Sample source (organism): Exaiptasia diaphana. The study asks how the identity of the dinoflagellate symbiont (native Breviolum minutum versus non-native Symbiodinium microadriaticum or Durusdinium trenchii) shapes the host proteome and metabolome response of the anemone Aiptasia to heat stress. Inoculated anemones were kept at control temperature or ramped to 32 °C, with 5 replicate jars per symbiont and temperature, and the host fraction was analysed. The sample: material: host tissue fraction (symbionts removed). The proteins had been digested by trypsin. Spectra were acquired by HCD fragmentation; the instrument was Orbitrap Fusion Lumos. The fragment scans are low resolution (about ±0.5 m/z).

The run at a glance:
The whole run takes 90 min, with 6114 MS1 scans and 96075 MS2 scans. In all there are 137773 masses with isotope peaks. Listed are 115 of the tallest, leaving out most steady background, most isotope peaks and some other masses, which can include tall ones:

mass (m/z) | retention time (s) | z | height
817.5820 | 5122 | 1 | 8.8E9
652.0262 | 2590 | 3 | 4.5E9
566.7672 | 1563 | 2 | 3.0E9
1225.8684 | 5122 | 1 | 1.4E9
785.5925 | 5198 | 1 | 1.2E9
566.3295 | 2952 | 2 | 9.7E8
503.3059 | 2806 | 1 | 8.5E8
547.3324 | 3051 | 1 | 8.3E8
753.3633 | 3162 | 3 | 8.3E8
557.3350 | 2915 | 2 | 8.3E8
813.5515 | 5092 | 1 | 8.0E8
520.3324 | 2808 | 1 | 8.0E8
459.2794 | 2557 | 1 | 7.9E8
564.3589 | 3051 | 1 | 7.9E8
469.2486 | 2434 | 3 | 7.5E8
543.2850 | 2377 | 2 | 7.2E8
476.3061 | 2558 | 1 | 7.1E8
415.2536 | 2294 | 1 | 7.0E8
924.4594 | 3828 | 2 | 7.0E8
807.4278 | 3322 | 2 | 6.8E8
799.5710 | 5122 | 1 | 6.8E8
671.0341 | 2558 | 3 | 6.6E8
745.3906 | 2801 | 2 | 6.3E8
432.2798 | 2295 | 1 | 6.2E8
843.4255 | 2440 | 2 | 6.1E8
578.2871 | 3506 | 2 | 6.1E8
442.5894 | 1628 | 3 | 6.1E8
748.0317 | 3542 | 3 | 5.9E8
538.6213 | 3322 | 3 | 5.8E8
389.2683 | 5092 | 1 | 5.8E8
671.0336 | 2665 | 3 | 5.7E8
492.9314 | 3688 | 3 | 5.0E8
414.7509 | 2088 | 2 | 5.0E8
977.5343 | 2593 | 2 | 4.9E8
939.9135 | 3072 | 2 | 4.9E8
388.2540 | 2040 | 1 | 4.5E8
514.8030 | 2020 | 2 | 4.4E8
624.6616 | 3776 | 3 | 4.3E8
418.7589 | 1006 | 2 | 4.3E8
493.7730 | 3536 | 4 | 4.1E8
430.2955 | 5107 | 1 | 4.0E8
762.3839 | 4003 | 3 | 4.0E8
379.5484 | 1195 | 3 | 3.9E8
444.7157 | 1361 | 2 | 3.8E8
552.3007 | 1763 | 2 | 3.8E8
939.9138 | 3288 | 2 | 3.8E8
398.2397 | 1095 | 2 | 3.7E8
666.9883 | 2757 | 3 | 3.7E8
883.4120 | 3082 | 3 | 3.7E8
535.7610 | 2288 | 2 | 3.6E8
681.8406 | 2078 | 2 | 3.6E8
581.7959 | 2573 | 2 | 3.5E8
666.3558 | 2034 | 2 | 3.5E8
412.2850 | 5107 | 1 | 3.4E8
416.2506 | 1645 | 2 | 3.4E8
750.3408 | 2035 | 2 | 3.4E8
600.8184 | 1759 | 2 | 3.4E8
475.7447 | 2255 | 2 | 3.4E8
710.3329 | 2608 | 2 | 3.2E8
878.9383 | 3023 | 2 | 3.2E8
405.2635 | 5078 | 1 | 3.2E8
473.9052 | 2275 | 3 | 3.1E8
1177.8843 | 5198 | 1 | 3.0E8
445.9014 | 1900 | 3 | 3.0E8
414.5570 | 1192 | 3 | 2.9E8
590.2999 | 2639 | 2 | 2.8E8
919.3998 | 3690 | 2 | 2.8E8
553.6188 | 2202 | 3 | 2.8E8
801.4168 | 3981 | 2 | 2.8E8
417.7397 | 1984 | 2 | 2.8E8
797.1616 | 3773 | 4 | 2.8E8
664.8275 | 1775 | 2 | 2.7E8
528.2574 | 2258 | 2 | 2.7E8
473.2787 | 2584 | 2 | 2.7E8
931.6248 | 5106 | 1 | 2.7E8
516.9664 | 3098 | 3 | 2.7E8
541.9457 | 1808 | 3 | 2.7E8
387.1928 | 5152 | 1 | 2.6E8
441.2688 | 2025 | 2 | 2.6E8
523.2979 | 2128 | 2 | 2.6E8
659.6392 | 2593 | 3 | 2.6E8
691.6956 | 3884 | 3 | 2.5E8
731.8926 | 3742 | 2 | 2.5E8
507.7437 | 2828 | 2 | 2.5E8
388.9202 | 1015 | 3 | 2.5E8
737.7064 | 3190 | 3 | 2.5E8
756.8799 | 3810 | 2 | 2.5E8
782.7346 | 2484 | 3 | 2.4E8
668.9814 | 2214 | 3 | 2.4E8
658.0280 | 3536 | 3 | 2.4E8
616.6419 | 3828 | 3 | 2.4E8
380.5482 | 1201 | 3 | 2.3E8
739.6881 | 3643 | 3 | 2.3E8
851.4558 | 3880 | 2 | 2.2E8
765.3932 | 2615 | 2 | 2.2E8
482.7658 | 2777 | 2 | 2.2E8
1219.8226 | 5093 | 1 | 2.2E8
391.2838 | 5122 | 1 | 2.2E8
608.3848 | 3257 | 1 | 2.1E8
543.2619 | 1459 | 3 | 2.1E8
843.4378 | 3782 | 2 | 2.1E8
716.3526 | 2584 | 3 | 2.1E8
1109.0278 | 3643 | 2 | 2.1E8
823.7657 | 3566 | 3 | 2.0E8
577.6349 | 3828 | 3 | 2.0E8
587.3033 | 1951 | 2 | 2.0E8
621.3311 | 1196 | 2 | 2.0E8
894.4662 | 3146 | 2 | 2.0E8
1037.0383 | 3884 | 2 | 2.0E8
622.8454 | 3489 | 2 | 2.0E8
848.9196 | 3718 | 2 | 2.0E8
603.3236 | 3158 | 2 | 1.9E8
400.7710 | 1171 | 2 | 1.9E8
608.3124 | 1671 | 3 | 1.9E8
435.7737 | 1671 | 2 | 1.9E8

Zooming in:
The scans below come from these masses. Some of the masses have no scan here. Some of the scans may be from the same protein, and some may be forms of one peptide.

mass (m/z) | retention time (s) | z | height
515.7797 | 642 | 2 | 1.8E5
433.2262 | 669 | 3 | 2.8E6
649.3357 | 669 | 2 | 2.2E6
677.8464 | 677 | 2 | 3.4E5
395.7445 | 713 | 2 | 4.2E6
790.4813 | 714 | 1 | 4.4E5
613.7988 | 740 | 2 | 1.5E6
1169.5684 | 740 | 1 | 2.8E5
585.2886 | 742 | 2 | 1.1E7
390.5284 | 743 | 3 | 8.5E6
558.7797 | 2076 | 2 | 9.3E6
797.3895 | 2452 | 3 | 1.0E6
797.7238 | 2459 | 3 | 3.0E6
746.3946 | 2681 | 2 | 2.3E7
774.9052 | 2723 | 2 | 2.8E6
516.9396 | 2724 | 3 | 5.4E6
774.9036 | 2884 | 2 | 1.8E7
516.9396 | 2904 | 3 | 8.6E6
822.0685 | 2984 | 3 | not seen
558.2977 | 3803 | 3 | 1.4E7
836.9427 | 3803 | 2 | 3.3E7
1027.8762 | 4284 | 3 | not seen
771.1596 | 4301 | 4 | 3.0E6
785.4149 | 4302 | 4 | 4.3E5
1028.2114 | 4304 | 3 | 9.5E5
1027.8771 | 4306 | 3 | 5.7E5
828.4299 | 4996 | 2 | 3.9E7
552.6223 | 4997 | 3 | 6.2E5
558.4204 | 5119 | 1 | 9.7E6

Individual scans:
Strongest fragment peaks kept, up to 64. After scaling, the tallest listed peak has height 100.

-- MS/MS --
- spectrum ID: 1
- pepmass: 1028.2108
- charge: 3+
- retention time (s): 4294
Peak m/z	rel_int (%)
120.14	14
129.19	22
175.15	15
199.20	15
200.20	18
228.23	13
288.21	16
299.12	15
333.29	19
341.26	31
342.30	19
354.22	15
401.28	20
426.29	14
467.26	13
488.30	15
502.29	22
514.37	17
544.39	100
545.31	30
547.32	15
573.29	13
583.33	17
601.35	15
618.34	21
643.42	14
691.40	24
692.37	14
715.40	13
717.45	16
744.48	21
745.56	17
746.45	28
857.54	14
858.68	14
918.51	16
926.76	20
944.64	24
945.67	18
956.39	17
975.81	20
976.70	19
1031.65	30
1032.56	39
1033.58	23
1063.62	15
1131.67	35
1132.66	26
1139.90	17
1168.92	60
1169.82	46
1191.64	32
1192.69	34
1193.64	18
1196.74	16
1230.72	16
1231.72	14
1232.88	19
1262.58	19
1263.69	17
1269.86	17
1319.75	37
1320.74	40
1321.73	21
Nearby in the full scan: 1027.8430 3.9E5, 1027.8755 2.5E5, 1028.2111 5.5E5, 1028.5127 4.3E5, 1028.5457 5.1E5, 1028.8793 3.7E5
Putative peptide: LGDNFAKPLTDGVILC[+57.0215]HVVNNLFPNSVK at M+1 [probable, 90%]
Protein: Calponin-homology (CH) domain-containing protein (A0A913Y770)
What each peak is:
- 120.14: imm(F)
- 129.19: y1-H2O
- 228.23: y2-H2O
- 333.29: y3
- 544.39: y5
- 545.31: y5 isotope
- 547.32: b5
- 601.35: b6-NH3
- 618.34: b6
- 691.40: y6
- 692.37: y6 isotope
- 746.45: b7
- 918.51: y8
- 926.76: b17^2+
- 1032.56: y9
- 1033.58: y9 isotope
- 1063.62: y19^2+
- 1131.67: y10
- 1132.66: y10 isotope
- 1139.90: b21^2+
- 1168.92: y21^2+
- 1230.72: y11
- 1231.72: y11 isotope
- 1232.88: y22^2+
- 1269.86: b23^2+

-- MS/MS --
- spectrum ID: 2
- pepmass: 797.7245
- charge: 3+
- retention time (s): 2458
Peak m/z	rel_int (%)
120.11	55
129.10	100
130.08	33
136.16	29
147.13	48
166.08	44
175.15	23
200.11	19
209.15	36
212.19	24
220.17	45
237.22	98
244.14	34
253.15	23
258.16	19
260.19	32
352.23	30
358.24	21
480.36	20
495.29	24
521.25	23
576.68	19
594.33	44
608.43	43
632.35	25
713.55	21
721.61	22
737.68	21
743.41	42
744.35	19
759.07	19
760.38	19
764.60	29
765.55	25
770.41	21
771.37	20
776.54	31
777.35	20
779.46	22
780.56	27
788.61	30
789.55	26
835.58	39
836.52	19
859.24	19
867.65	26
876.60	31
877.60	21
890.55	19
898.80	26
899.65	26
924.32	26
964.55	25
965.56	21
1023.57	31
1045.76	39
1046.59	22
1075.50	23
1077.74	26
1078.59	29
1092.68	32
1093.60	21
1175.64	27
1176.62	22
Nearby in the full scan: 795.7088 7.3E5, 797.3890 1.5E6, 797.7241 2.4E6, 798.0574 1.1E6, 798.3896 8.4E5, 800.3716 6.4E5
Putative peptide: VHDQNPNAFKM[+15.9949]QENISNFLK at M+1 [secure, 99%]
Protein: Calponin-homology (CH) domain-containing protein (A0A913Y770)
What each peak is:
- 120.11: imm(F)
- 129.10: y1-H2O
- 147.13: y1
- 209.15: a2
- 237.22: b2
- 260.19: y2
- 352.23: b3
- 480.36: b4
- 521.25: y4
- 576.68: b10^2+
- 594.33: b5
- 608.43: y5
- 721.61: y6
- 764.60: y19^3+
- 835.58: y7
- 836.52: y7 isotope
- 876.60: b8
- 877.60: b8 isotope
- 964.55: y8
- 1023.57: b9
- 1077.74: y18^2+
- 1092.68: y9
- 1093.60: y9 isotope

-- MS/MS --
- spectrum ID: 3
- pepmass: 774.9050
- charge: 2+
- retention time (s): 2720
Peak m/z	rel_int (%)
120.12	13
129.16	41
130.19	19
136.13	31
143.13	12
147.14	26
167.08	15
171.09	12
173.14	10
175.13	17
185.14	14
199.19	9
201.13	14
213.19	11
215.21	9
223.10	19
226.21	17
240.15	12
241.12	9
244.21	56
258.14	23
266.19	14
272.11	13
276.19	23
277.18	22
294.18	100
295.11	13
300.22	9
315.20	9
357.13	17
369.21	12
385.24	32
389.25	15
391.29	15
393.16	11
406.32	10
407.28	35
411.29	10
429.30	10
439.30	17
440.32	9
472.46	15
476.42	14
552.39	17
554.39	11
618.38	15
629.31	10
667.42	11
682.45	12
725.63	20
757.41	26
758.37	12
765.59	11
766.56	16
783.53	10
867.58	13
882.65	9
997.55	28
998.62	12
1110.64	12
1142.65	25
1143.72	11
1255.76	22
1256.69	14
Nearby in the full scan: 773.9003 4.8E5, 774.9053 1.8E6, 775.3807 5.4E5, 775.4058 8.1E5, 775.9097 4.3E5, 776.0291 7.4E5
Putative peptide: VH[+57.0215]IFQTVDLYEK [uncertain, 55%]; else [+57.0215]-VHIFQTVDLYEK [outside chance, 20%]; else other [outside chance, 25%]
Positional isomers that this scan does not fully resolve.
Protein: Calponin-homology (CH) domain-containing protein (A0A913Y770), if the peptide is right
What each peak is for the leading candidate:
- 120.12: imm(F)
- 129.16: y1-H2O
- 136.13: imm(Y)
- 147.14: y1
- 266.19: a2
- 276.19: y2 or b2-H2O
- 294.18: b2
- 389.25: b3-H2O
- 407.28: b3
- 439.30: y3
- 552.39: y4
- 554.39: b4
- 667.42: y5
- 682.45: b5
- 725.63: y11^2+
- 783.53: b6
- 867.58: y7
- 882.65: b7
- 997.55: b8
- 998.62: b8 isotope
- 1110.64: b9
- 1142.65: y9
- 1143.72: y9 isotope
- 1255.76: y10

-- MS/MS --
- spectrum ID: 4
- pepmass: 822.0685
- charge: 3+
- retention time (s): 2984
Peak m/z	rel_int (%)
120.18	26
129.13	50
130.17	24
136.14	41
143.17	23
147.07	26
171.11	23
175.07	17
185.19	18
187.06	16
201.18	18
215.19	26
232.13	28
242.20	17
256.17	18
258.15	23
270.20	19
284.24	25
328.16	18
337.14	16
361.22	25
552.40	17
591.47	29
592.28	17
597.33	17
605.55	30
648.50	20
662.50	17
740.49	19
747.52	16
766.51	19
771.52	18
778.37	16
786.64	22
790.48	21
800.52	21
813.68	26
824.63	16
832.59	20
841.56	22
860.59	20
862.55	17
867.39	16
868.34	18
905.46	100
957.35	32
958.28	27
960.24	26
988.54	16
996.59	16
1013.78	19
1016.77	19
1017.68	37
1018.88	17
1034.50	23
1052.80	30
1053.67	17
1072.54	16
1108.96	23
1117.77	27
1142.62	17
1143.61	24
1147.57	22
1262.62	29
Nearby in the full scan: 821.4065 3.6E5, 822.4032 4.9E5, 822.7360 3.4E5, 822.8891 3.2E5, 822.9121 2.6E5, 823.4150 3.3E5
Putative peptide: AC[+57.0215]EANGVDRVHIFQTVDLYEK [secure, 99%]
Protein: Calponin-homology (CH) domain-containing protein (A0A913Y770)
What each peak is:
- 120.18: imm(F)
- 129.13: y1-H2O
- 136.14: imm(Y)
- 147.07: y1
- 232.13: b2
- 258.15: y2-H2O
- 361.22: b3
- 552.40: y4
- 605.55: b11^2+
- 766.51: y6
- 790.48: b14-H2O^2+
- 824.63: y13^2+
- 867.39: y7
- 957.35: b17^2+
- 960.24: y16^2+
- 1013.78: b18^2+
- 1052.80: y18^2+
- 1072.54: b10
- 1142.62: y9

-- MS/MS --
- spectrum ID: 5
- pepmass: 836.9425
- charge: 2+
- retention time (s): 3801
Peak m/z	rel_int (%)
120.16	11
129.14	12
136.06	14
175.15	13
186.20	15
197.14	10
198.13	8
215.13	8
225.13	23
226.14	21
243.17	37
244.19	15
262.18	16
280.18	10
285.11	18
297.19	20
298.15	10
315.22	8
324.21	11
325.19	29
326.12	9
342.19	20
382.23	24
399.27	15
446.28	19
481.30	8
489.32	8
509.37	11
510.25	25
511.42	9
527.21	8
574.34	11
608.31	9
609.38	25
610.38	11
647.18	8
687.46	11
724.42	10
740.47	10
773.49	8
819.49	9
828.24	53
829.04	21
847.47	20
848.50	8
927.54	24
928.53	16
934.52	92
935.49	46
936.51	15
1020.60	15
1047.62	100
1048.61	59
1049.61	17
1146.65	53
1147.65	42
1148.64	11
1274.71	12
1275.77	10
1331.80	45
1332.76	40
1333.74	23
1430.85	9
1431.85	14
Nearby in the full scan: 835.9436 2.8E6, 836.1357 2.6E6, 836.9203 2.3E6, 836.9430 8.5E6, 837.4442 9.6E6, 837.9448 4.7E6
Putative peptide: QNVGQVISC[+57.0215]LQALSR [secure, 99%]
Protein: Calponin-homology (CH) domain-containing protein (A0A913Y770)
What each peak is:
- 175.15: y1
- 215.13: a2
- 225.13: b2-H2O
- 243.17: b2
- 262.18: y2
- 324.21: b3-H2O
- 325.19: b3-NH3
- 342.19: b3
- 382.23: b4-NH3
- 399.27: b4
- 446.28: y4
- 509.37: b5-H2O
- 510.25: b5-NH3
- 511.42: b5-NH3 isotope
- 527.21: b5
- 574.34: y5
- 608.31: b6-H2O
- 609.38: b6-NH3
- 610.38: b6-NH3 isotope
- 687.46: y6
- 828.24: precursor-H2O^2+
- 847.47: y7
- 848.50: y7 isotope
- 934.52: y8
- 935.49: y8 isotope
- 1047.62: y9
- 1048.61: y9 isotope
- 1146.65: y10
- 1147.65: y10 isotope
- 1274.71: y11
- 1275.77: y11 isotope
- 1331.80: y12
- 1332.76: y12 isotope
- 1430.85: y13

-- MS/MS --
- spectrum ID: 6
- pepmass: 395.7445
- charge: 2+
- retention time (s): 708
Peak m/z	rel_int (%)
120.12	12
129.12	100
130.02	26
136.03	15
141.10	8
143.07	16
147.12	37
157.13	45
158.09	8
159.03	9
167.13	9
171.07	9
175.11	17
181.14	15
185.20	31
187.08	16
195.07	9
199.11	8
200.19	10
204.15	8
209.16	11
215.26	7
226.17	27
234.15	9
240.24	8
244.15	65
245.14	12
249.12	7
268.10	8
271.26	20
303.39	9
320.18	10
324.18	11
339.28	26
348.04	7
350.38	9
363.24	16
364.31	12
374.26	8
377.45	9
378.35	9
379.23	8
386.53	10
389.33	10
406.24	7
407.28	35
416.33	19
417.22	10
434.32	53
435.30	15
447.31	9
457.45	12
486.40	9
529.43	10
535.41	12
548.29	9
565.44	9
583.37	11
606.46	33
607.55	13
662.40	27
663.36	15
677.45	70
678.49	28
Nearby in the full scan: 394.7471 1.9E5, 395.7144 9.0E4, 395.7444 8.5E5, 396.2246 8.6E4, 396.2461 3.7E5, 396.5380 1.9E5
Putative peptide: IAAKYPK [probable, 95%]
Protein: Calponin-homology (CH) domain-containing protein (A0A913Y770)
What each peak is:
- 129.12: y1-H2O
- 136.03: imm(Y)
- 147.12: y1
- 157.13: a2
- 167.13: b2-H2O
- 185.20: b2
- 226.17: y2-H2O
- 244.15: y2
- 339.28: y6^2+
- 407.28: y3
- 535.41: y4
- 606.46: y5
- 607.55: y5 isotope
- 677.45: y6
- 678.49: y6 isotope

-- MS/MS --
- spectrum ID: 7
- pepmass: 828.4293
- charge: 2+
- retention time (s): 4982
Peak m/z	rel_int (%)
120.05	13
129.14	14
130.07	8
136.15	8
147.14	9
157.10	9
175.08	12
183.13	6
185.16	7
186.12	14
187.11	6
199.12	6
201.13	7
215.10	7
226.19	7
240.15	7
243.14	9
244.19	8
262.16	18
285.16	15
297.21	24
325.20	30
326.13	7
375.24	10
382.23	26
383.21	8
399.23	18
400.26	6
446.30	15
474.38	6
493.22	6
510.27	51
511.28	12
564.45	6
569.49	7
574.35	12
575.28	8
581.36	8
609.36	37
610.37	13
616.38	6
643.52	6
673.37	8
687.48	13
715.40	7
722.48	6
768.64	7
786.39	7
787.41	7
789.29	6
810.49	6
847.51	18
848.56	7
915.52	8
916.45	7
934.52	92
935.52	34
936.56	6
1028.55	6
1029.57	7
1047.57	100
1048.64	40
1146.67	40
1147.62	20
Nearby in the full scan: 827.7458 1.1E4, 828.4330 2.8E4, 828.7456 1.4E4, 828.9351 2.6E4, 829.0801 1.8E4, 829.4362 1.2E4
Against scan 5, this peptide measures about 17.03 Da lighter. Recurring here: scan 5's y2, y4, y5, y6, y7, y8, y9 and y10. Moved by the same mass: scan 5's b2 to 226.19, b3 to 325.20, b4 to 382.23, b5 to 510.27.
Putative peptide: [-17.0265]-QNVGQVISC[+57.0215]LQALSR [secure, 99%]
Protein: Calponin-homology (CH) domain-containing protein (A0A913Y770)
What each peak is:
- 157.10: y1-H2O
- 175.08: y1
- 226.19: b2
- 262.16: y2
- 297.21: a3
- 325.20: b3
- 375.24: y3
- 382.23: b4
- 383.21: b4 isotope
- 446.30: y4
- 493.22: b5-NH3
- 510.27: b5
- 511.28: b5 isotope
- 574.35: y5
- 581.36: a6
- 609.36: b6
- 610.37: b6 isotope
- 687.48: y6
- 722.48: b7
- 847.51: y7
- 848.56: y7 isotope
- 934.52: y8
- 935.52: y8 isotope
- 1029.57: y9-H2O
- 1047.57: y9
- 1048.64: y9 isotope
- 1146.67: y10
- 1147.62: y10 isotope

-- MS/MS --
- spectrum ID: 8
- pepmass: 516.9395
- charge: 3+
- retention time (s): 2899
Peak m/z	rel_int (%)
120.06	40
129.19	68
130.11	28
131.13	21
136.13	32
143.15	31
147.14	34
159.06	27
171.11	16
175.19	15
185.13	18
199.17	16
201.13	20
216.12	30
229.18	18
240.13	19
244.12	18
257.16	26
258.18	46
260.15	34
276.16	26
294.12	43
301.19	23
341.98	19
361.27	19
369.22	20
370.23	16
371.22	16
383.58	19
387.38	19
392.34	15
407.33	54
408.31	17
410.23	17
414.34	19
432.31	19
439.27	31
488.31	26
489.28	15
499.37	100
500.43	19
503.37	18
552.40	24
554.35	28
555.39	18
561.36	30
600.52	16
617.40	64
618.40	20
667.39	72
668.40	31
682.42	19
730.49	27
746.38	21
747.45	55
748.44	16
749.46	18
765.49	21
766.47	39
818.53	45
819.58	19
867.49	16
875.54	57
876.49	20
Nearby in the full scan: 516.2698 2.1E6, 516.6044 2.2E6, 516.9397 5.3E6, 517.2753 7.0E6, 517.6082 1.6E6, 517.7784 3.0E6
Putative peptide: VH[+57.0215]IFQTVDLYEK [uncertain, 40%]; else [+57.0215]-VHIFQTVDLYEK [outside chance, 35%]; else other [outside chance, 25%]
Positional isomers that this scan does not fully resolve.
Protein: Calponin-homology (CH) domain-containing protein (A0A913Y770), if the peptide is right
What each peak is for the leading candidate:
- 120.06: imm(F)
- 129.19: y1-H2O
- 136.13: imm(Y)
- 147.14: y1
- 276.16: y2
- 294.12: b2
- 341.98: b5^2+
- 392.34: b6^2+
- 407.33: b3
- 408.31: b3 isotope
- 439.27: y3
- 499.37: b8^2+
- 552.40: y4
- 554.35: b4
- 667.39: y5
- 668.40: y5 isotope
- 682.42: b5
- 749.46: y6-NH3
- 766.47: y6
- 867.49: y7

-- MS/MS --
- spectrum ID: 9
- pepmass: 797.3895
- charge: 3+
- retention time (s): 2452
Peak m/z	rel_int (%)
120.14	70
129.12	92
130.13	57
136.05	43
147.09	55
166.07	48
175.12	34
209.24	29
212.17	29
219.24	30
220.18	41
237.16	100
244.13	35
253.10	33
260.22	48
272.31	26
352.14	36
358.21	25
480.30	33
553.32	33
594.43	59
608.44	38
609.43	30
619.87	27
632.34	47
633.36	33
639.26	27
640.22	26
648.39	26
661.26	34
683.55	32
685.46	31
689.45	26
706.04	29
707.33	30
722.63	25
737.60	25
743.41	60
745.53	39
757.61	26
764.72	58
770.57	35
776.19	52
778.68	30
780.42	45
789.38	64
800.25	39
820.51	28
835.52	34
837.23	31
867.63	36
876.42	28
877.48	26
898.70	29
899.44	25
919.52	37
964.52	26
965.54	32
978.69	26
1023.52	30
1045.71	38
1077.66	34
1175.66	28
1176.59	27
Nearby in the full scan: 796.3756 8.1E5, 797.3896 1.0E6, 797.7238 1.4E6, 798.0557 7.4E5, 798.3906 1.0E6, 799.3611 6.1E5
Putative peptide: VHDQNPNAFKM[+15.9949]QENISNFLK [secure, 99%]
Protein: Calponin-homology (CH) domain-containing protein (A0A913Y770)
What each peak is:
- 120.14: imm(F)
- 129.12: y1-H2O
- 147.09: y1
- 209.24: a2
- 219.24: b2-H2O
- 237.16: b2
- 260.22: y2
- 352.14: b3
- 480.30: b4
- 608.44: y5
- 764.72: y19^3+
- 778.68: b13^2+
- 835.52: y7
- 876.42: b8
- 899.44: y15^2+
- 964.52: y8
- 1023.52: b9
- 1077.66: y18^2+

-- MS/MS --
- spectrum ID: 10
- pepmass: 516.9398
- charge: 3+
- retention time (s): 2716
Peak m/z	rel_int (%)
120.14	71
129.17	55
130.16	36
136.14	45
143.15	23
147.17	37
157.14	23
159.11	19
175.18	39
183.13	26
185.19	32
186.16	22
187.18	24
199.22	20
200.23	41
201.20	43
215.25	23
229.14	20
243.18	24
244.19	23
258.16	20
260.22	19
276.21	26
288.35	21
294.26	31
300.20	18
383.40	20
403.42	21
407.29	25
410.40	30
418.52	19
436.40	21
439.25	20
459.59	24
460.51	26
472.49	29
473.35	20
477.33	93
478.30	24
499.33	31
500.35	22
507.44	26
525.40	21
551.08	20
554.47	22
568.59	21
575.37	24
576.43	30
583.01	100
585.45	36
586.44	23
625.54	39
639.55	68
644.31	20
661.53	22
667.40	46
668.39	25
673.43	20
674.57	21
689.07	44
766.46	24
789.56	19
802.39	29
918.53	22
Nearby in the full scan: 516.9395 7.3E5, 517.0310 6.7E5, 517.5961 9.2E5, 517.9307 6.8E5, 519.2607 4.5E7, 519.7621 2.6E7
Relative to scan 4, the neutral mass is about 915.39 Da lighter. Shared peaks include that scan's y1 and y6. Shifted by that mass, divided by the ion's charge: that scan's b10 to 157.14 (b1 here), b17^2+ to 499.33 (b8^2+ here).
Putative peptide: [+57.0215]-VHIFQTVDLYEK [favoured, 80%]; else VH[+57.0215]IFQTVDLYEK [outside chance, 10%]
Positional isomers that this scan does not fully resolve.
Protein: Calponin-homology (CH) domain-containing protein (A0A913Y770)
What each peak is for the leading candidate:
- 120.14: imm(F)
- 129.17: a1 or y1-H2O
- 136.14: imm(Y)
- 147.17: y1
- 157.14: b1
- 258.16: y2-H2O
- 276.21: y2
- 294.26: b2
- 407.29: b3
- 439.25: y3
- 499.33: b8^2+
- 554.47: b4
- 667.40: y5
- 668.39: y5 isotope
- 766.46: y6

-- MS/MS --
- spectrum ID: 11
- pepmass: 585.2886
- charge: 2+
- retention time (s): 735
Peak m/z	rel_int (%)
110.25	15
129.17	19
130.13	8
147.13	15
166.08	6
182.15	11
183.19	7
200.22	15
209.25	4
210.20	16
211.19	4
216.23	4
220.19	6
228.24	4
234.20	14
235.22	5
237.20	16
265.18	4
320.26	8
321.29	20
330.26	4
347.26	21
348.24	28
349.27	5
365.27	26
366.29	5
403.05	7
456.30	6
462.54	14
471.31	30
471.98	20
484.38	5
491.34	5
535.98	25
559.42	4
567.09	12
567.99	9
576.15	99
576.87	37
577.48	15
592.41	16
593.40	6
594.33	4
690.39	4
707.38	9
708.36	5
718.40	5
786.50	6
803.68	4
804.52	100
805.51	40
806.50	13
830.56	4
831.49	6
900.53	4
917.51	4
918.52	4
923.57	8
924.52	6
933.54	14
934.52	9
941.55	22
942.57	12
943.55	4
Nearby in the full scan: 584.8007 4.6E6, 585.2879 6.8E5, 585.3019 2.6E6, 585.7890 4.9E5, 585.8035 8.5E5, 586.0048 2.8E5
Putative peptide: VHDQNPNAFK [secure, 99%]
Protein: Calponin-homology (CH) domain-containing protein (A0A913Y770)
What each peak is:
- 110.25: imm(H)
- 129.17: y1-H2O
- 147.13: y1
- 209.25: a2
- 220.19: b2-NH3
- 237.20: b2
- 347.26: y3-H2O
- 348.24: y3-NH3
- 365.27: y3
- 366.29: y3 isotope
- 535.98: y9^2+
- 559.42: y5-NH3
- 576.15: precursor-H2O^2+
- 594.33: b5
- 690.39: y6
- 933.54: y8
- 934.52: y8 isotope

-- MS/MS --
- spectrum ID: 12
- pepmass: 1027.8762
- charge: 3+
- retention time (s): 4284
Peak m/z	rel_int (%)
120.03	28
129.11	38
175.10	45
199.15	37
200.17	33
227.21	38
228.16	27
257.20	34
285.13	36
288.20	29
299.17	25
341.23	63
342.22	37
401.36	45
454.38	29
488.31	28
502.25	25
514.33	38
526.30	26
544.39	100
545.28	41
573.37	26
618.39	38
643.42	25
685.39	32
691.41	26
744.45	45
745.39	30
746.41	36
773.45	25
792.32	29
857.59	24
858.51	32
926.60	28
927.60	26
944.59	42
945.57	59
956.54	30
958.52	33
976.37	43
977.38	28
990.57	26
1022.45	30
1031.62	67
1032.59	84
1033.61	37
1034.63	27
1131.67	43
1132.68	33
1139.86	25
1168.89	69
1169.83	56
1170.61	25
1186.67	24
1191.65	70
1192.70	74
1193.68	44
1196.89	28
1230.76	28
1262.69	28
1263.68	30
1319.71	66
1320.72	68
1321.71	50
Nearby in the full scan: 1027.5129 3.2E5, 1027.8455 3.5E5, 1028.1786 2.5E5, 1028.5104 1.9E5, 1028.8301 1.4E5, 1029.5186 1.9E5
Putative peptide: LGDNFAKPLTDGVILC[+57.0215]HVVNNLFPNSVK [probable, 90%]
Protein: Calponin-homology (CH) domain-containing protein (A0A913Y770)
What each peak is:
- 120.03: imm(F)
- 129.11: y1-H2O
- 526.30: y5-H2O
- 544.39: y5
- 545.28: y5 isotope
- 618.39: b6
- 691.41: y6
- 746.41: b7
- 926.60: b17^2+
- 956.54: b9
- 976.37: b18^2+
- 990.57: y27^3+
- 1032.59: y9
- 1033.61: y9 isotope
- 1131.67: y10
- 1132.68: y10 isotope
- 1139.86: b21^2+
- 1168.89: y21^2+
- 1230.76: y11

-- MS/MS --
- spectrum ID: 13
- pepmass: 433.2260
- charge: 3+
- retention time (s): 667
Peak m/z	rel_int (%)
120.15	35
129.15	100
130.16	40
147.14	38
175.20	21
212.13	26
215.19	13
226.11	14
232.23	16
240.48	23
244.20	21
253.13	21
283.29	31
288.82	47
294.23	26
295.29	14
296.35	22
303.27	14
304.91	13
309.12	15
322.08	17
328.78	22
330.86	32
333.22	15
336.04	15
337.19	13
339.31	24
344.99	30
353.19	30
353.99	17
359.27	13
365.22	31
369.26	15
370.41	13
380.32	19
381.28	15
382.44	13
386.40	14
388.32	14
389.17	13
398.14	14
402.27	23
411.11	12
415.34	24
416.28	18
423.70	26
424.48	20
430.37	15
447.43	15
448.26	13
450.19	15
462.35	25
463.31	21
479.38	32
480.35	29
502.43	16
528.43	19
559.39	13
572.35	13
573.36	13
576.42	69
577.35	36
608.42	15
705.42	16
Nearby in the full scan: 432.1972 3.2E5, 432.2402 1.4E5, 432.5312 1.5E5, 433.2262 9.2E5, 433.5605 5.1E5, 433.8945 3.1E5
Putative peptide: KVHDQNPNAFK [secure, 99%]
Protein: Calponin-homology (CH) domain-containing protein (A0A913Y770)
What each peak is:
- 120.15: imm(F)
- 129.15: y1-H2O
- 147.14: y1
- 288.82: y5^2+
- 294.23: y2
- 304.91: b5^2+
- 365.22: y3
- 479.38: y4
- 576.42: y5 or b10^2+
- 608.42: b5

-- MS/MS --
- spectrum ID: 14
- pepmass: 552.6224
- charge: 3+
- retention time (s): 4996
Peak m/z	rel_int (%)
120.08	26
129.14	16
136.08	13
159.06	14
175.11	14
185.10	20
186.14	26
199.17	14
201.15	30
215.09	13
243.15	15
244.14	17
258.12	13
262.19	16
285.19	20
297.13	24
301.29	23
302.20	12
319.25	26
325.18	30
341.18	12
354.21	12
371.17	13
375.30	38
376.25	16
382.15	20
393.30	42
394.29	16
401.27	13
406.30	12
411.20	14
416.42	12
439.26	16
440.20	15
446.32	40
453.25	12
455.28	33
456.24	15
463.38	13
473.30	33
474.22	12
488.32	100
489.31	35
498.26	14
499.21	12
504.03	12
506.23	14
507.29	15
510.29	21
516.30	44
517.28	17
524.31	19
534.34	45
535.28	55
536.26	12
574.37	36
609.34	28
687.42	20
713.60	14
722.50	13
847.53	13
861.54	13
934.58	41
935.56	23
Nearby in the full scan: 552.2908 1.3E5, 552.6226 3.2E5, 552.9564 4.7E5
The same neutral mass as scan 7, at another charge and at about the same time. Shared peaks include scan 7's y1, y2, y3, y4, y5, y6, y7 and y8.
Putative peptide: [-17.0265]-QNVGQVISC[+57.0215]LQALSR [secure, 99%]
Protein: Calponin-homology (CH) domain-containing protein (A0A913Y770)
What each peak is:
- 175.11: y1
- 244.14: y2-H2O
- 262.19: y2
- 297.13: a3
- 325.18: b3
- 354.21: a4
- 375.30: y3
- 382.15: b4
- 446.32: y4
- 510.29: b5
- 524.31: y9^2+
- 574.37: y5
- 609.34: b6
- 687.42: y6
- 722.50: b7
- 847.53: y7
- 934.58: y8
- 935.56: y8 isotope

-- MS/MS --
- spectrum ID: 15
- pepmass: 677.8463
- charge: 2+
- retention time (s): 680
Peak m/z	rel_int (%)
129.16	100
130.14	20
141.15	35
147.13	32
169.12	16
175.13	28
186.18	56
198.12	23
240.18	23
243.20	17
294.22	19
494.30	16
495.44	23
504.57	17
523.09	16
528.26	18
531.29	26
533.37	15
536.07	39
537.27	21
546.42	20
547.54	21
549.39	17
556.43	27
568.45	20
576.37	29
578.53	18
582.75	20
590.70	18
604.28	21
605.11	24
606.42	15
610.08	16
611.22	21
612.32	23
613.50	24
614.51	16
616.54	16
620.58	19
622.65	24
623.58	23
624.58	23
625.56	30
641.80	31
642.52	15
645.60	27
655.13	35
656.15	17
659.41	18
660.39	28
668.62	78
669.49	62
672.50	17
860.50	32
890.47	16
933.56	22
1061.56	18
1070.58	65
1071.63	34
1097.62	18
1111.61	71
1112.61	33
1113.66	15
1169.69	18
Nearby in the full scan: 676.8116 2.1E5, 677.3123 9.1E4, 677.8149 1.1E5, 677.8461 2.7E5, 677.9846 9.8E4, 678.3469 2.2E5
Against scan 11, the neutral mass is about 185.12 Da heavier. Shared peaks include scan 11's y1, y8 and y9^2+.
Putative peptide: [+57.0215]-KVHDQNPNAFK [favoured, 65%]; else K[+57.0215]VHDQNPNAFK [outside chance, 25%]
Positional isomers that this scan does not fully resolve.
Protein: Calponin-homology (CH) domain-containing protein (A0A913Y770)
What each peak is for the leading candidate:
- 129.16: y1-H2O
- 147.13: y1
- 186.18: b1
- 294.22: y2
- 536.07: y9^2+
- 576.37: y5
- 668.62: precursor-H2O^2+
- 933.56: y8
- 1061.56: b9
- 1070.58: y9
- 1071.63: y9 isotope
- 1169.69: y10

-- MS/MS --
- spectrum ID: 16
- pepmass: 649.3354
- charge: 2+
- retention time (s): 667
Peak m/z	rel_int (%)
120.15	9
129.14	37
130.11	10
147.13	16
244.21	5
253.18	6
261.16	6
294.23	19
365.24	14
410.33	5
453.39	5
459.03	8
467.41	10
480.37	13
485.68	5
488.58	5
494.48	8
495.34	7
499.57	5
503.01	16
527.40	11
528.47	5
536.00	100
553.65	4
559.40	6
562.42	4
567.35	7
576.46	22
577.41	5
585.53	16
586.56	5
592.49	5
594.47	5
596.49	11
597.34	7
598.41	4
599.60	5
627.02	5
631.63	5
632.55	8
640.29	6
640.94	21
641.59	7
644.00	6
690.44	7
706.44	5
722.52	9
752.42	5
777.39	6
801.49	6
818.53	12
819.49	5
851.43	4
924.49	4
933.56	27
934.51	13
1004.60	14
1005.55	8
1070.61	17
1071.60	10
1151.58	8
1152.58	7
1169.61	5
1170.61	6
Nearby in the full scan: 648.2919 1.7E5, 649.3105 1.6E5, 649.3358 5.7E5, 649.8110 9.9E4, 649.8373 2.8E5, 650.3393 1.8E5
Against scan 11, this peptide measures about 128.09 Da heavier. Shared peaks include that scan's y1, y6 and y9^2+. Shifted by that mass: scan 11's b5 to 722.52 (b6 here).
Putative peptide: KVHDQNPNAFK [secure, 99%]
Protein: Calponin-homology (CH) domain-containing protein (A0A913Y770)
What each peak is:
- 120.15: imm(F)
- 129.14: y1-H2O
- 147.13: y1
- 294.23: y2
- 365.24: y3 or b3
- 467.41: y8^2+ or b8^2+
- 480.37: b4
- 503.01: b9^2+
- 536.00: y9^2+
- 559.40: y5-NH3
- 576.46: y5
- 577.41: y5 isotope
- 585.53: y10^2+
- 690.44: y6
- 722.52: b6
- 818.53: y7
- 819.49: b7
- 933.56: y8 or b8
- 1004.60: b9
- 1005.55: b9 isotope
- 1070.61: y9
- 1071.60: y9 isotope
- 1151.58: b10
- 1169.61: y10

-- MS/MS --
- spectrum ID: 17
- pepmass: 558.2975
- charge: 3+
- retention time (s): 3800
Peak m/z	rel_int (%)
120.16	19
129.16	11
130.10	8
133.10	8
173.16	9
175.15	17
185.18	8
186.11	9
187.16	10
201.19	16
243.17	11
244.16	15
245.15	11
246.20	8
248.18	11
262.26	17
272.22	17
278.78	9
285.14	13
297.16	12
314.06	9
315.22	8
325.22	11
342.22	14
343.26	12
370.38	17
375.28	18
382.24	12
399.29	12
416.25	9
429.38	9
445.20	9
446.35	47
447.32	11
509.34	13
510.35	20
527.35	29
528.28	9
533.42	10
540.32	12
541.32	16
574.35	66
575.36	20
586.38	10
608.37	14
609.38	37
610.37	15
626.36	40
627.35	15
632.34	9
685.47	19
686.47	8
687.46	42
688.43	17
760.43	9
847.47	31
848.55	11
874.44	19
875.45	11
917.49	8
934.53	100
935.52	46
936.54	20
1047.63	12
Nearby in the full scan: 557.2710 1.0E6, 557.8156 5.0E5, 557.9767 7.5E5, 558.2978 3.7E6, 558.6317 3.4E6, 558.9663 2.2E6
Same neutral mass as scan 5, in a different charge state and at about the same time. The peaks in common include that scan's y1, y2, y4, y5, y6, y7, y8 and y9.
Putative peptide: QNVGQVISC[+57.0215]LQALSR [secure, 99%]
Protein: Calponin-homology (CH) domain-containing protein (A0A913Y770)
What each peak is:
- 175.15: y1
- 243.17: b2
- 244.16: y2-H2O
- 262.26: y2
- 325.22: b3-NH3
- 342.22: b3
- 370.38: b7^2+
- 375.28: y3
- 382.24: b4-NH3
- 399.29: b4
- 446.35: y4
- 447.32: y4 isotope
- 527.35: b5
- 528.28: b5 isotope
- 541.32: b10-H2O^2+
- 574.35: y5
- 575.36: y5 isotope
- 608.37: b6-H2O
- 609.38: b6-NH3
- 610.37: b6-NH3 isotope
- 626.36: b6
- 627.35: b6 isotope
- 687.46: y6
- 688.43: y6 isotope
- 847.47: y7
- 848.55: y7 isotope
- 917.49: y8-NH3
- 934.53: y8
- 935.52: y8 isotope
- 1047.63: y9

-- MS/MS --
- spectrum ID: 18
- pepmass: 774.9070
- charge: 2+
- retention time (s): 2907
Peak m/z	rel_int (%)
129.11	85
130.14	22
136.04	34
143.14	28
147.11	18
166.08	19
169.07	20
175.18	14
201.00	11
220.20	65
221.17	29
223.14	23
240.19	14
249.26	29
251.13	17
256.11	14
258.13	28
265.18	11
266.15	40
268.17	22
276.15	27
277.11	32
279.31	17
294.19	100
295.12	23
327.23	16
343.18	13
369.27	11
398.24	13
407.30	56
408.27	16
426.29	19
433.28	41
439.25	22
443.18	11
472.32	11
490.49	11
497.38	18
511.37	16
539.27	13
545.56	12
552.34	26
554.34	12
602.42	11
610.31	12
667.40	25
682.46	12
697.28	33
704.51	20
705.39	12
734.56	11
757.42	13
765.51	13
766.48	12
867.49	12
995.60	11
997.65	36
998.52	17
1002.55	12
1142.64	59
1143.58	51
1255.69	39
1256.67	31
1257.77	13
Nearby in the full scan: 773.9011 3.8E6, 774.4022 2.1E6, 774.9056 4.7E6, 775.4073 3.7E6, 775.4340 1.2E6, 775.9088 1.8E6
Compared with scan 4, this peptide measures about 915.38 Da lighter. Recurring here: that scan's y1, y4, y7 and y9.
Putative peptide: [+57.0215]-VHIFQTVDLYEK [favoured, 65%]; else VH[+57.0215]IFQTVDLYEK [outside chance, 20%]
Positional isomers that this scan does not fully resolve.
Protein: Calponin-homology (CH) domain-containing protein (A0A913Y770)
What each peak is for the leading candidate:
- 129.11: a1
- 136.04: imm(Y)
- 147.11: y1
- 258.13: y2-H2O
- 266.15: a2
- 276.15: y2 or b2-H2O
- 294.19: b2
- 407.30: b3
- 408.27: b3 isotope
- 439.25: y3
- 552.34: y4
- 554.34: b4
- 667.40: y5
- 682.46: b5
- 697.28: y11^2+
- 765.51: b6-H2O
- 867.49: y7
- 995.60: y8
- 997.65: b8
- 998.52: b8 isotope
- 1142.64: y9
- 1143.58: y9 isotope
- 1255.69: y10
- 1256.67: y10 isotope

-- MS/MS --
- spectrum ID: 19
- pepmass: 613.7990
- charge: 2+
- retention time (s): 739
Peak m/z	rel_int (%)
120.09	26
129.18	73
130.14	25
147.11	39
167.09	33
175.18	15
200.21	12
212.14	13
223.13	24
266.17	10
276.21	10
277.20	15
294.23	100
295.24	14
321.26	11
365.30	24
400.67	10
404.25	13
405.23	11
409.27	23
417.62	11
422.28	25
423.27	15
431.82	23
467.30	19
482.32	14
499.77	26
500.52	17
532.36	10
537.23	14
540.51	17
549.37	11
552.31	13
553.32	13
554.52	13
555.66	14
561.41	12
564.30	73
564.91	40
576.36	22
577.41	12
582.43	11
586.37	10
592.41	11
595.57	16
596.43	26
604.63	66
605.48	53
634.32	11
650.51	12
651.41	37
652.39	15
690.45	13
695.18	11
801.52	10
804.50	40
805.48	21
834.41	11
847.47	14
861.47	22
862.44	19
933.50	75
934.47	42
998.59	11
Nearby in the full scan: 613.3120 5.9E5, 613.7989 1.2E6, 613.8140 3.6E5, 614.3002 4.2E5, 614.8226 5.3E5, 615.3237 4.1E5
Relative to scan 11, the neutral mass is about 57.02 Da heavier. Recurring here: that scan's y1, y3, y6 and y8. Shifted by that mass, divided by the ion's charge: scan 11's b5 to 651.41, y9^2+ to 564.30.
Putative peptide: VH[+57.0215]DQNPNAFK [favoured, 70%]; else other [outside chance, 30%]
Protein: Calponin-homology (CH) domain-containing protein (A0A913Y770), if the peptide is right
What each peak is:
- 120.09: imm(F)
- 129.18: y1-H2O
- 147.11: y1
- 266.17: a2
- 276.21: b2-H2O or y2-H2O
- 277.20: y2-NH3 or b2-NH3
- 294.23: y2 or b2
- 365.30: y3
- 409.27: b3
- 467.30: y8^2+ or b8^2+
- 537.23: b4
- 564.30: y9^2+
- 576.36: y5
- 604.63: precursor-H2O^2+
- 634.32: b5-NH3
- 651.41: b5
- 652.39: b5 isotope
- 690.45: y6
- 834.41: a7
- 933.50: y8
- 934.47: y8 isotope

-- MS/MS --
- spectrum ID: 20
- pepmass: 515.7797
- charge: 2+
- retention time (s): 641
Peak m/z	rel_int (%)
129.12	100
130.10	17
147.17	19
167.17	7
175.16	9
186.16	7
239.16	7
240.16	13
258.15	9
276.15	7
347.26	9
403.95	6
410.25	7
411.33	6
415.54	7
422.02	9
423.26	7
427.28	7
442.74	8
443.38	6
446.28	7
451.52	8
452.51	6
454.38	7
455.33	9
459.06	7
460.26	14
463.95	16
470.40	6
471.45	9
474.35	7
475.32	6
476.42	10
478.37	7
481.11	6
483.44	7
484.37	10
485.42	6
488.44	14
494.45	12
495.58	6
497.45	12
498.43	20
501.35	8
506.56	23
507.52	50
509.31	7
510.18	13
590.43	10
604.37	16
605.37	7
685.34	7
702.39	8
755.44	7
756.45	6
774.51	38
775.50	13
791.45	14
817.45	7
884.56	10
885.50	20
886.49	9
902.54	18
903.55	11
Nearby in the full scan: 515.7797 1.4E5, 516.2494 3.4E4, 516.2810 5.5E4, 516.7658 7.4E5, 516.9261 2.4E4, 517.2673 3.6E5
Putative peptide: KQGIGAEAEK [secure, 99%]
Protein: Calponin-homology (CH) domain-containing protein (A0A913Y770)
What each peak is:
- 129.12: y1-H2O
- 147.17: y1
- 239.16: b2-H2O
- 240.16: b2-NH3
- 258.15: y2-H2O
- 276.15: y2
- 347.26: y3
- 410.25: b4-NH3
- 427.28: b4
- 476.42: y4
- 484.37: b5
- 604.37: y6
- 605.37: y6 isotope
- 755.44: b8
- 774.51: y8
- 775.50: y8 isotope
- 884.56: b9
- 885.50: y9-NH3
- 886.49: y9-NH3 isotope
- 902.54: y9
- 903.55: y9 isotope

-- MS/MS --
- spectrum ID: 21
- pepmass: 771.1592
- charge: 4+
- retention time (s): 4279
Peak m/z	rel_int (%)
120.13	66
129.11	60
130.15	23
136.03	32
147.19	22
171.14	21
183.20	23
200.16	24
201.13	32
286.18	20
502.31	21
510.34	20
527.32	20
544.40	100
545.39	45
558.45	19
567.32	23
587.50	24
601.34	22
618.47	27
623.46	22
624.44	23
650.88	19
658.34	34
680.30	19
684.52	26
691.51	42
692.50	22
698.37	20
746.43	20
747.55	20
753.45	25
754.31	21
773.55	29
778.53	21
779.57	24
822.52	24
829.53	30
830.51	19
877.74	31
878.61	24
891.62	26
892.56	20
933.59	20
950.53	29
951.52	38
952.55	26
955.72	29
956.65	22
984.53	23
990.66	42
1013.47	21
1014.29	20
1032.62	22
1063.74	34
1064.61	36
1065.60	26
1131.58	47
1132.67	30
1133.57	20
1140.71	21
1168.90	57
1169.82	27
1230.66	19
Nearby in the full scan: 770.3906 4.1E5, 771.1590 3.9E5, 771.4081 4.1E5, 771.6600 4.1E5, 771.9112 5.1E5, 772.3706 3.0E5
The same neutral mass as scan 12, in a different charge state and at about the same time. Recurring here: that scan's b7, y5, y6, y9, y10, y11, y21^2+ and y27^3+.
Putative peptide: LGDNFAKPLTDGVILC[+57.0215]HVVNNLFPNSVK [secure, 99%]
Protein: Calponin-homology (CH) domain-containing protein (A0A913Y770)
What each peak is:
- 120.13: imm(F)
- 129.11: y1-H2O
- 147.19: y1
- 171.14: b2
- 286.18: b3
- 527.32: y5-NH3
- 544.40: y5
- 545.39: y5 isotope
- 601.34: b6-NH3
- 684.52: y12^2+ or b19^3+
- 691.51: y6
- 692.50: y6 isotope
- 746.43: b7
- 822.52: y22^3+
- 877.74: y15^2+
- 955.72: y17^2+
- 990.66: y27^3+
- 1013.47: y18^2+
- 1032.62: y9
- 1063.74: y19^2+
- 1131.58: y10
- 1132.67: y10 isotope
- 1168.90: y21^2+
- 1230.66: y11

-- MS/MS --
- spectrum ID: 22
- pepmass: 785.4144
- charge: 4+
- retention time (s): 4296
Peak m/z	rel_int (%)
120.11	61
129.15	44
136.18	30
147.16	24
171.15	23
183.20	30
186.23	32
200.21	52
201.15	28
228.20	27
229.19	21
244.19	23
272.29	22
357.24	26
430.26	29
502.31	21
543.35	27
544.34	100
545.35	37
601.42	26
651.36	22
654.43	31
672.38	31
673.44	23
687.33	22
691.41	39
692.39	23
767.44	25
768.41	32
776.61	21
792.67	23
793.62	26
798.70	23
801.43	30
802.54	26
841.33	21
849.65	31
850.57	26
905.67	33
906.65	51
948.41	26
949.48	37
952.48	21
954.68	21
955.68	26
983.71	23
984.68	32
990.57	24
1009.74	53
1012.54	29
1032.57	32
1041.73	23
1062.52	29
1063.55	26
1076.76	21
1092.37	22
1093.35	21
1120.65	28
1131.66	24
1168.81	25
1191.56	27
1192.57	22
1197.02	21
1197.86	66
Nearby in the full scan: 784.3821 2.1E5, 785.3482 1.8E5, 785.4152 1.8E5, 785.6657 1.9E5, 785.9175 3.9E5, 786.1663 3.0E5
Relative to scan 21, the neutral mass is about 57.02 Da heavier. Recurring here: scan 21's b2, y1, y5, y6, y9 and y10. Moved by the same mass, divided by the ion's charge: that scan's y18^2+ to 1041.73, y19^2+ to 1092.37, y21^2+ to 1197.02.
Putative peptide: LGDNFAKPLTDGVILC[+57.0215]H[+57.0215]VVNNLFPNSVK [favoured, 70%]; else other [outside chance, 30%]
Protein: Calponin-homology (CH) domain-containing protein (A0A913Y770), if the peptide is right
What each peak is:
- 120.11: imm(F)
- 129.15: y1-H2O
- 147.16: y1
- 171.15: b2
- 228.20: y2-H2O
- 430.26: y4-NH3
- 544.34: y5
- 545.35: y5 isotope
- 691.41: y6
- 692.39: y6 isotope
- 798.70: y21^3+
- 849.65: y14^2+
- 955.68: y16^2+
- 990.57: y26^3+
- 1032.57: y9
- 1041.73: y18^2+
- 1092.37: y19^2+
- 1131.66: y10
- 1197.02: y21^2+

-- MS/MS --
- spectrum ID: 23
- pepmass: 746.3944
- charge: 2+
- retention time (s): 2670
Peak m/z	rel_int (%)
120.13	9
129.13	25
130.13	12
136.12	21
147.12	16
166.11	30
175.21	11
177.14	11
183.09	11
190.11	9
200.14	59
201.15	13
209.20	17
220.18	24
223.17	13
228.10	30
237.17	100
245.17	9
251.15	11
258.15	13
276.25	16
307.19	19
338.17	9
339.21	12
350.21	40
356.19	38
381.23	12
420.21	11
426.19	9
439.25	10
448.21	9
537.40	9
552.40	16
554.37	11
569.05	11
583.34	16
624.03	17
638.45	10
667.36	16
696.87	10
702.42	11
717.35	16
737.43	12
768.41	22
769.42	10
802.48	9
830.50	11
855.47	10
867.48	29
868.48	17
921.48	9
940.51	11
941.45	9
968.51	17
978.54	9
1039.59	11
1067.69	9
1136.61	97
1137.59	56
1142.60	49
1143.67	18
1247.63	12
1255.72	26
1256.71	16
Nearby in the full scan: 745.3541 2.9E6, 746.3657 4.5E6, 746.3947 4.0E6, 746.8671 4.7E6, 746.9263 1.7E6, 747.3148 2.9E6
Compared with scan 4, the neutral mass is about 972.41 Da lighter. Recurring here: scan 4's y1, y4, y7 and y9.
Putative peptide: VHIFQTVDLYEK [secure, 99%]
Protein: Calponin-homology (CH) domain-containing protein (A0A913Y770)
What each peak is:
- 120.13: imm(F)
- 129.13: y1-H2O
- 136.12: imm(Y)
- 147.12: y1
- 209.20: a2
- 237.17: b2
- 258.15: y2-H2O
- 276.25: y2
- 350.21: b3
- 439.25: y3
- 552.40: y4
- 667.36: y5
- 696.87: y11^2+
- 737.43: precursor-H2O^2+
- 867.48: y7
- 868.48: y7 isotope
- 940.51: b8
- 978.54: y8-NH3
- 1142.60: y9
- 1143.67: y9 isotope
- 1255.72: y10
- 1256.71: y10 isotope

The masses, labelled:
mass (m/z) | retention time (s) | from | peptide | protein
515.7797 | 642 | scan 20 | KQGIGAEAEK | Calponin-homology (CH) domain-containing protein (A0A913Y770)
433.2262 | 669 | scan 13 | KVHDQNPNAFK | Calponin-homology (CH) domain-containing protein (A0A913Y770)
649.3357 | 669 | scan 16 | KVHDQNPNAFK | Calponin-homology (CH) domain-containing protein (A0A913Y770)
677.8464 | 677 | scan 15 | [+57.0215]-KVHDQNPNAFK (site uncertain) | Calponin-homology (CH) domain-containing protein (A0A913Y770)
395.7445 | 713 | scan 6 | IAAKYPK | Calponin-homology (CH) domain-containing protein (A0A913Y770)
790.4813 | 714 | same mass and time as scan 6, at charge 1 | IAAKYPK | Calponin-homology (CH) domain-containing protein (A0A913Y770)
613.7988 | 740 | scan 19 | VH[+57.0215]DQNPNAFK (uncertain) | Calponin-homology (CH) domain-containing protein (A0A913Y770), if the peptide is right
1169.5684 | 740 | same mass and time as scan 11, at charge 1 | VHDQNPNAFK | Calponin-homology (CH) domain-containing protein (A0A913Y770)
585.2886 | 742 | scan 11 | VHDQNPNAFK | Calponin-homology (CH) domain-containing protein (A0A913Y770)
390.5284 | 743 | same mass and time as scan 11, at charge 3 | VHDQNPNAFK | Calponin-homology (CH) domain-containing protein (A0A913Y770)
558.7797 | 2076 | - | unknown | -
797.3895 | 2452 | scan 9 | VHDQNPNAFKM[+15.9949]QENISNFLK | Calponin-homology (CH) domain-containing protein (A0A913Y770)
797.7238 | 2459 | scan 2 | VHDQNPNAFKM[+15.9949]QENISNFLK at M+1 | Calponin-homology (CH) domain-containing protein (A0A913Y770)
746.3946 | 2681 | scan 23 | VHIFQTVDLYEK | Calponin-homology (CH) domain-containing protein (A0A913Y770)
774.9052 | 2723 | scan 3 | VH[+57.0215]IFQTVDLYEK (uncertain) | Calponin-homology (CH) domain-containing protein (A0A913Y770), if the peptide is right
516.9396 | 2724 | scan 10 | [+57.0215]-VHIFQTVDLYEK (site uncertain) | Calponin-homology (CH) domain-containing protein (A0A913Y770)
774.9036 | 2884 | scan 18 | [+57.0215]-VHIFQTVDLYEK (site uncertain) | Calponin-homology (CH) domain-containing protein (A0A913Y770)
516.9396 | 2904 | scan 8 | VH[+57.0215]IFQTVDLYEK (only a guess) | Calponin-homology (CH) domain-containing protein (A0A913Y770), if the peptide is right
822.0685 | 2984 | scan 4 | AC[+57.0215]EANGVDRVHIFQTVDLYEK | Calponin-homology (CH) domain-containing protein (A0A913Y770)
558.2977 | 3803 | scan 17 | QNVGQVISC[+57.0215]LQALSR | Calponin-homology (CH) domain-containing protein (A0A913Y770)
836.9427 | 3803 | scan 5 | QNVGQVISC[+57.0215]LQALSR | Calponin-homology (CH) domain-containing protein (A0A913Y770)
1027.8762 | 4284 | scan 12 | LGDNFAKPLTDGVILC[+57.0215]HVVNNLFPNSVK | Calponin-homology (CH) domain-containing protein (A0A913Y770)
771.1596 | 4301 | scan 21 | LGDNFAKPLTDGVILC[+57.0215]HVVNNLFPNSVK | Calponin-homology (CH) domain-containing protein (A0A913Y770)
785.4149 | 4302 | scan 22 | LGDNFAKPLTDGVILC[+57.0215]H[+57.0215]VVNNLFPNSVK (uncertain) | Calponin-homology (CH) domain-containing protein (A0A913Y770), if the peptide is right
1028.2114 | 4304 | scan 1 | LGDNFAKPLTDGVILC[+57.0215]HVVNNLFPNSVK at M+1 | Calponin-homology (CH) domain-containing protein (A0A913Y770)
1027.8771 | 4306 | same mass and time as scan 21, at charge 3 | LGDNFAKPLTDGVILC[+57.0215]HVVNNLFPNSVK | Calponin-homology (CH) domain-containing protein (A0A913Y770)
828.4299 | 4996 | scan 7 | [-17.0265]-QNVGQVISC[+57.0215]LQALSR | Calponin-homology (CH) domain-containing protein (A0A913Y770)
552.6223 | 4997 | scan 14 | [-17.0265]-QNVGQVISC[+57.0215]LQALSR | Calponin-homology (CH) domain-containing protein (A0A913Y770)
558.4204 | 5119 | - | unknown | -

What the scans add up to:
- Scans 1, 2, 4, 5, 6, 7, 9, 10, 11, 12, 13, 14, 15, 16, 17, 18, 20, 21 and 23: 9 peptides of Calponin-homology (CH) domain-containing protein (A0A913Y770). These scans cover residues 8-17, 19-25 and 53-137 of its 174 residues. Scans 3, 8, 19 and 22 may belong here too.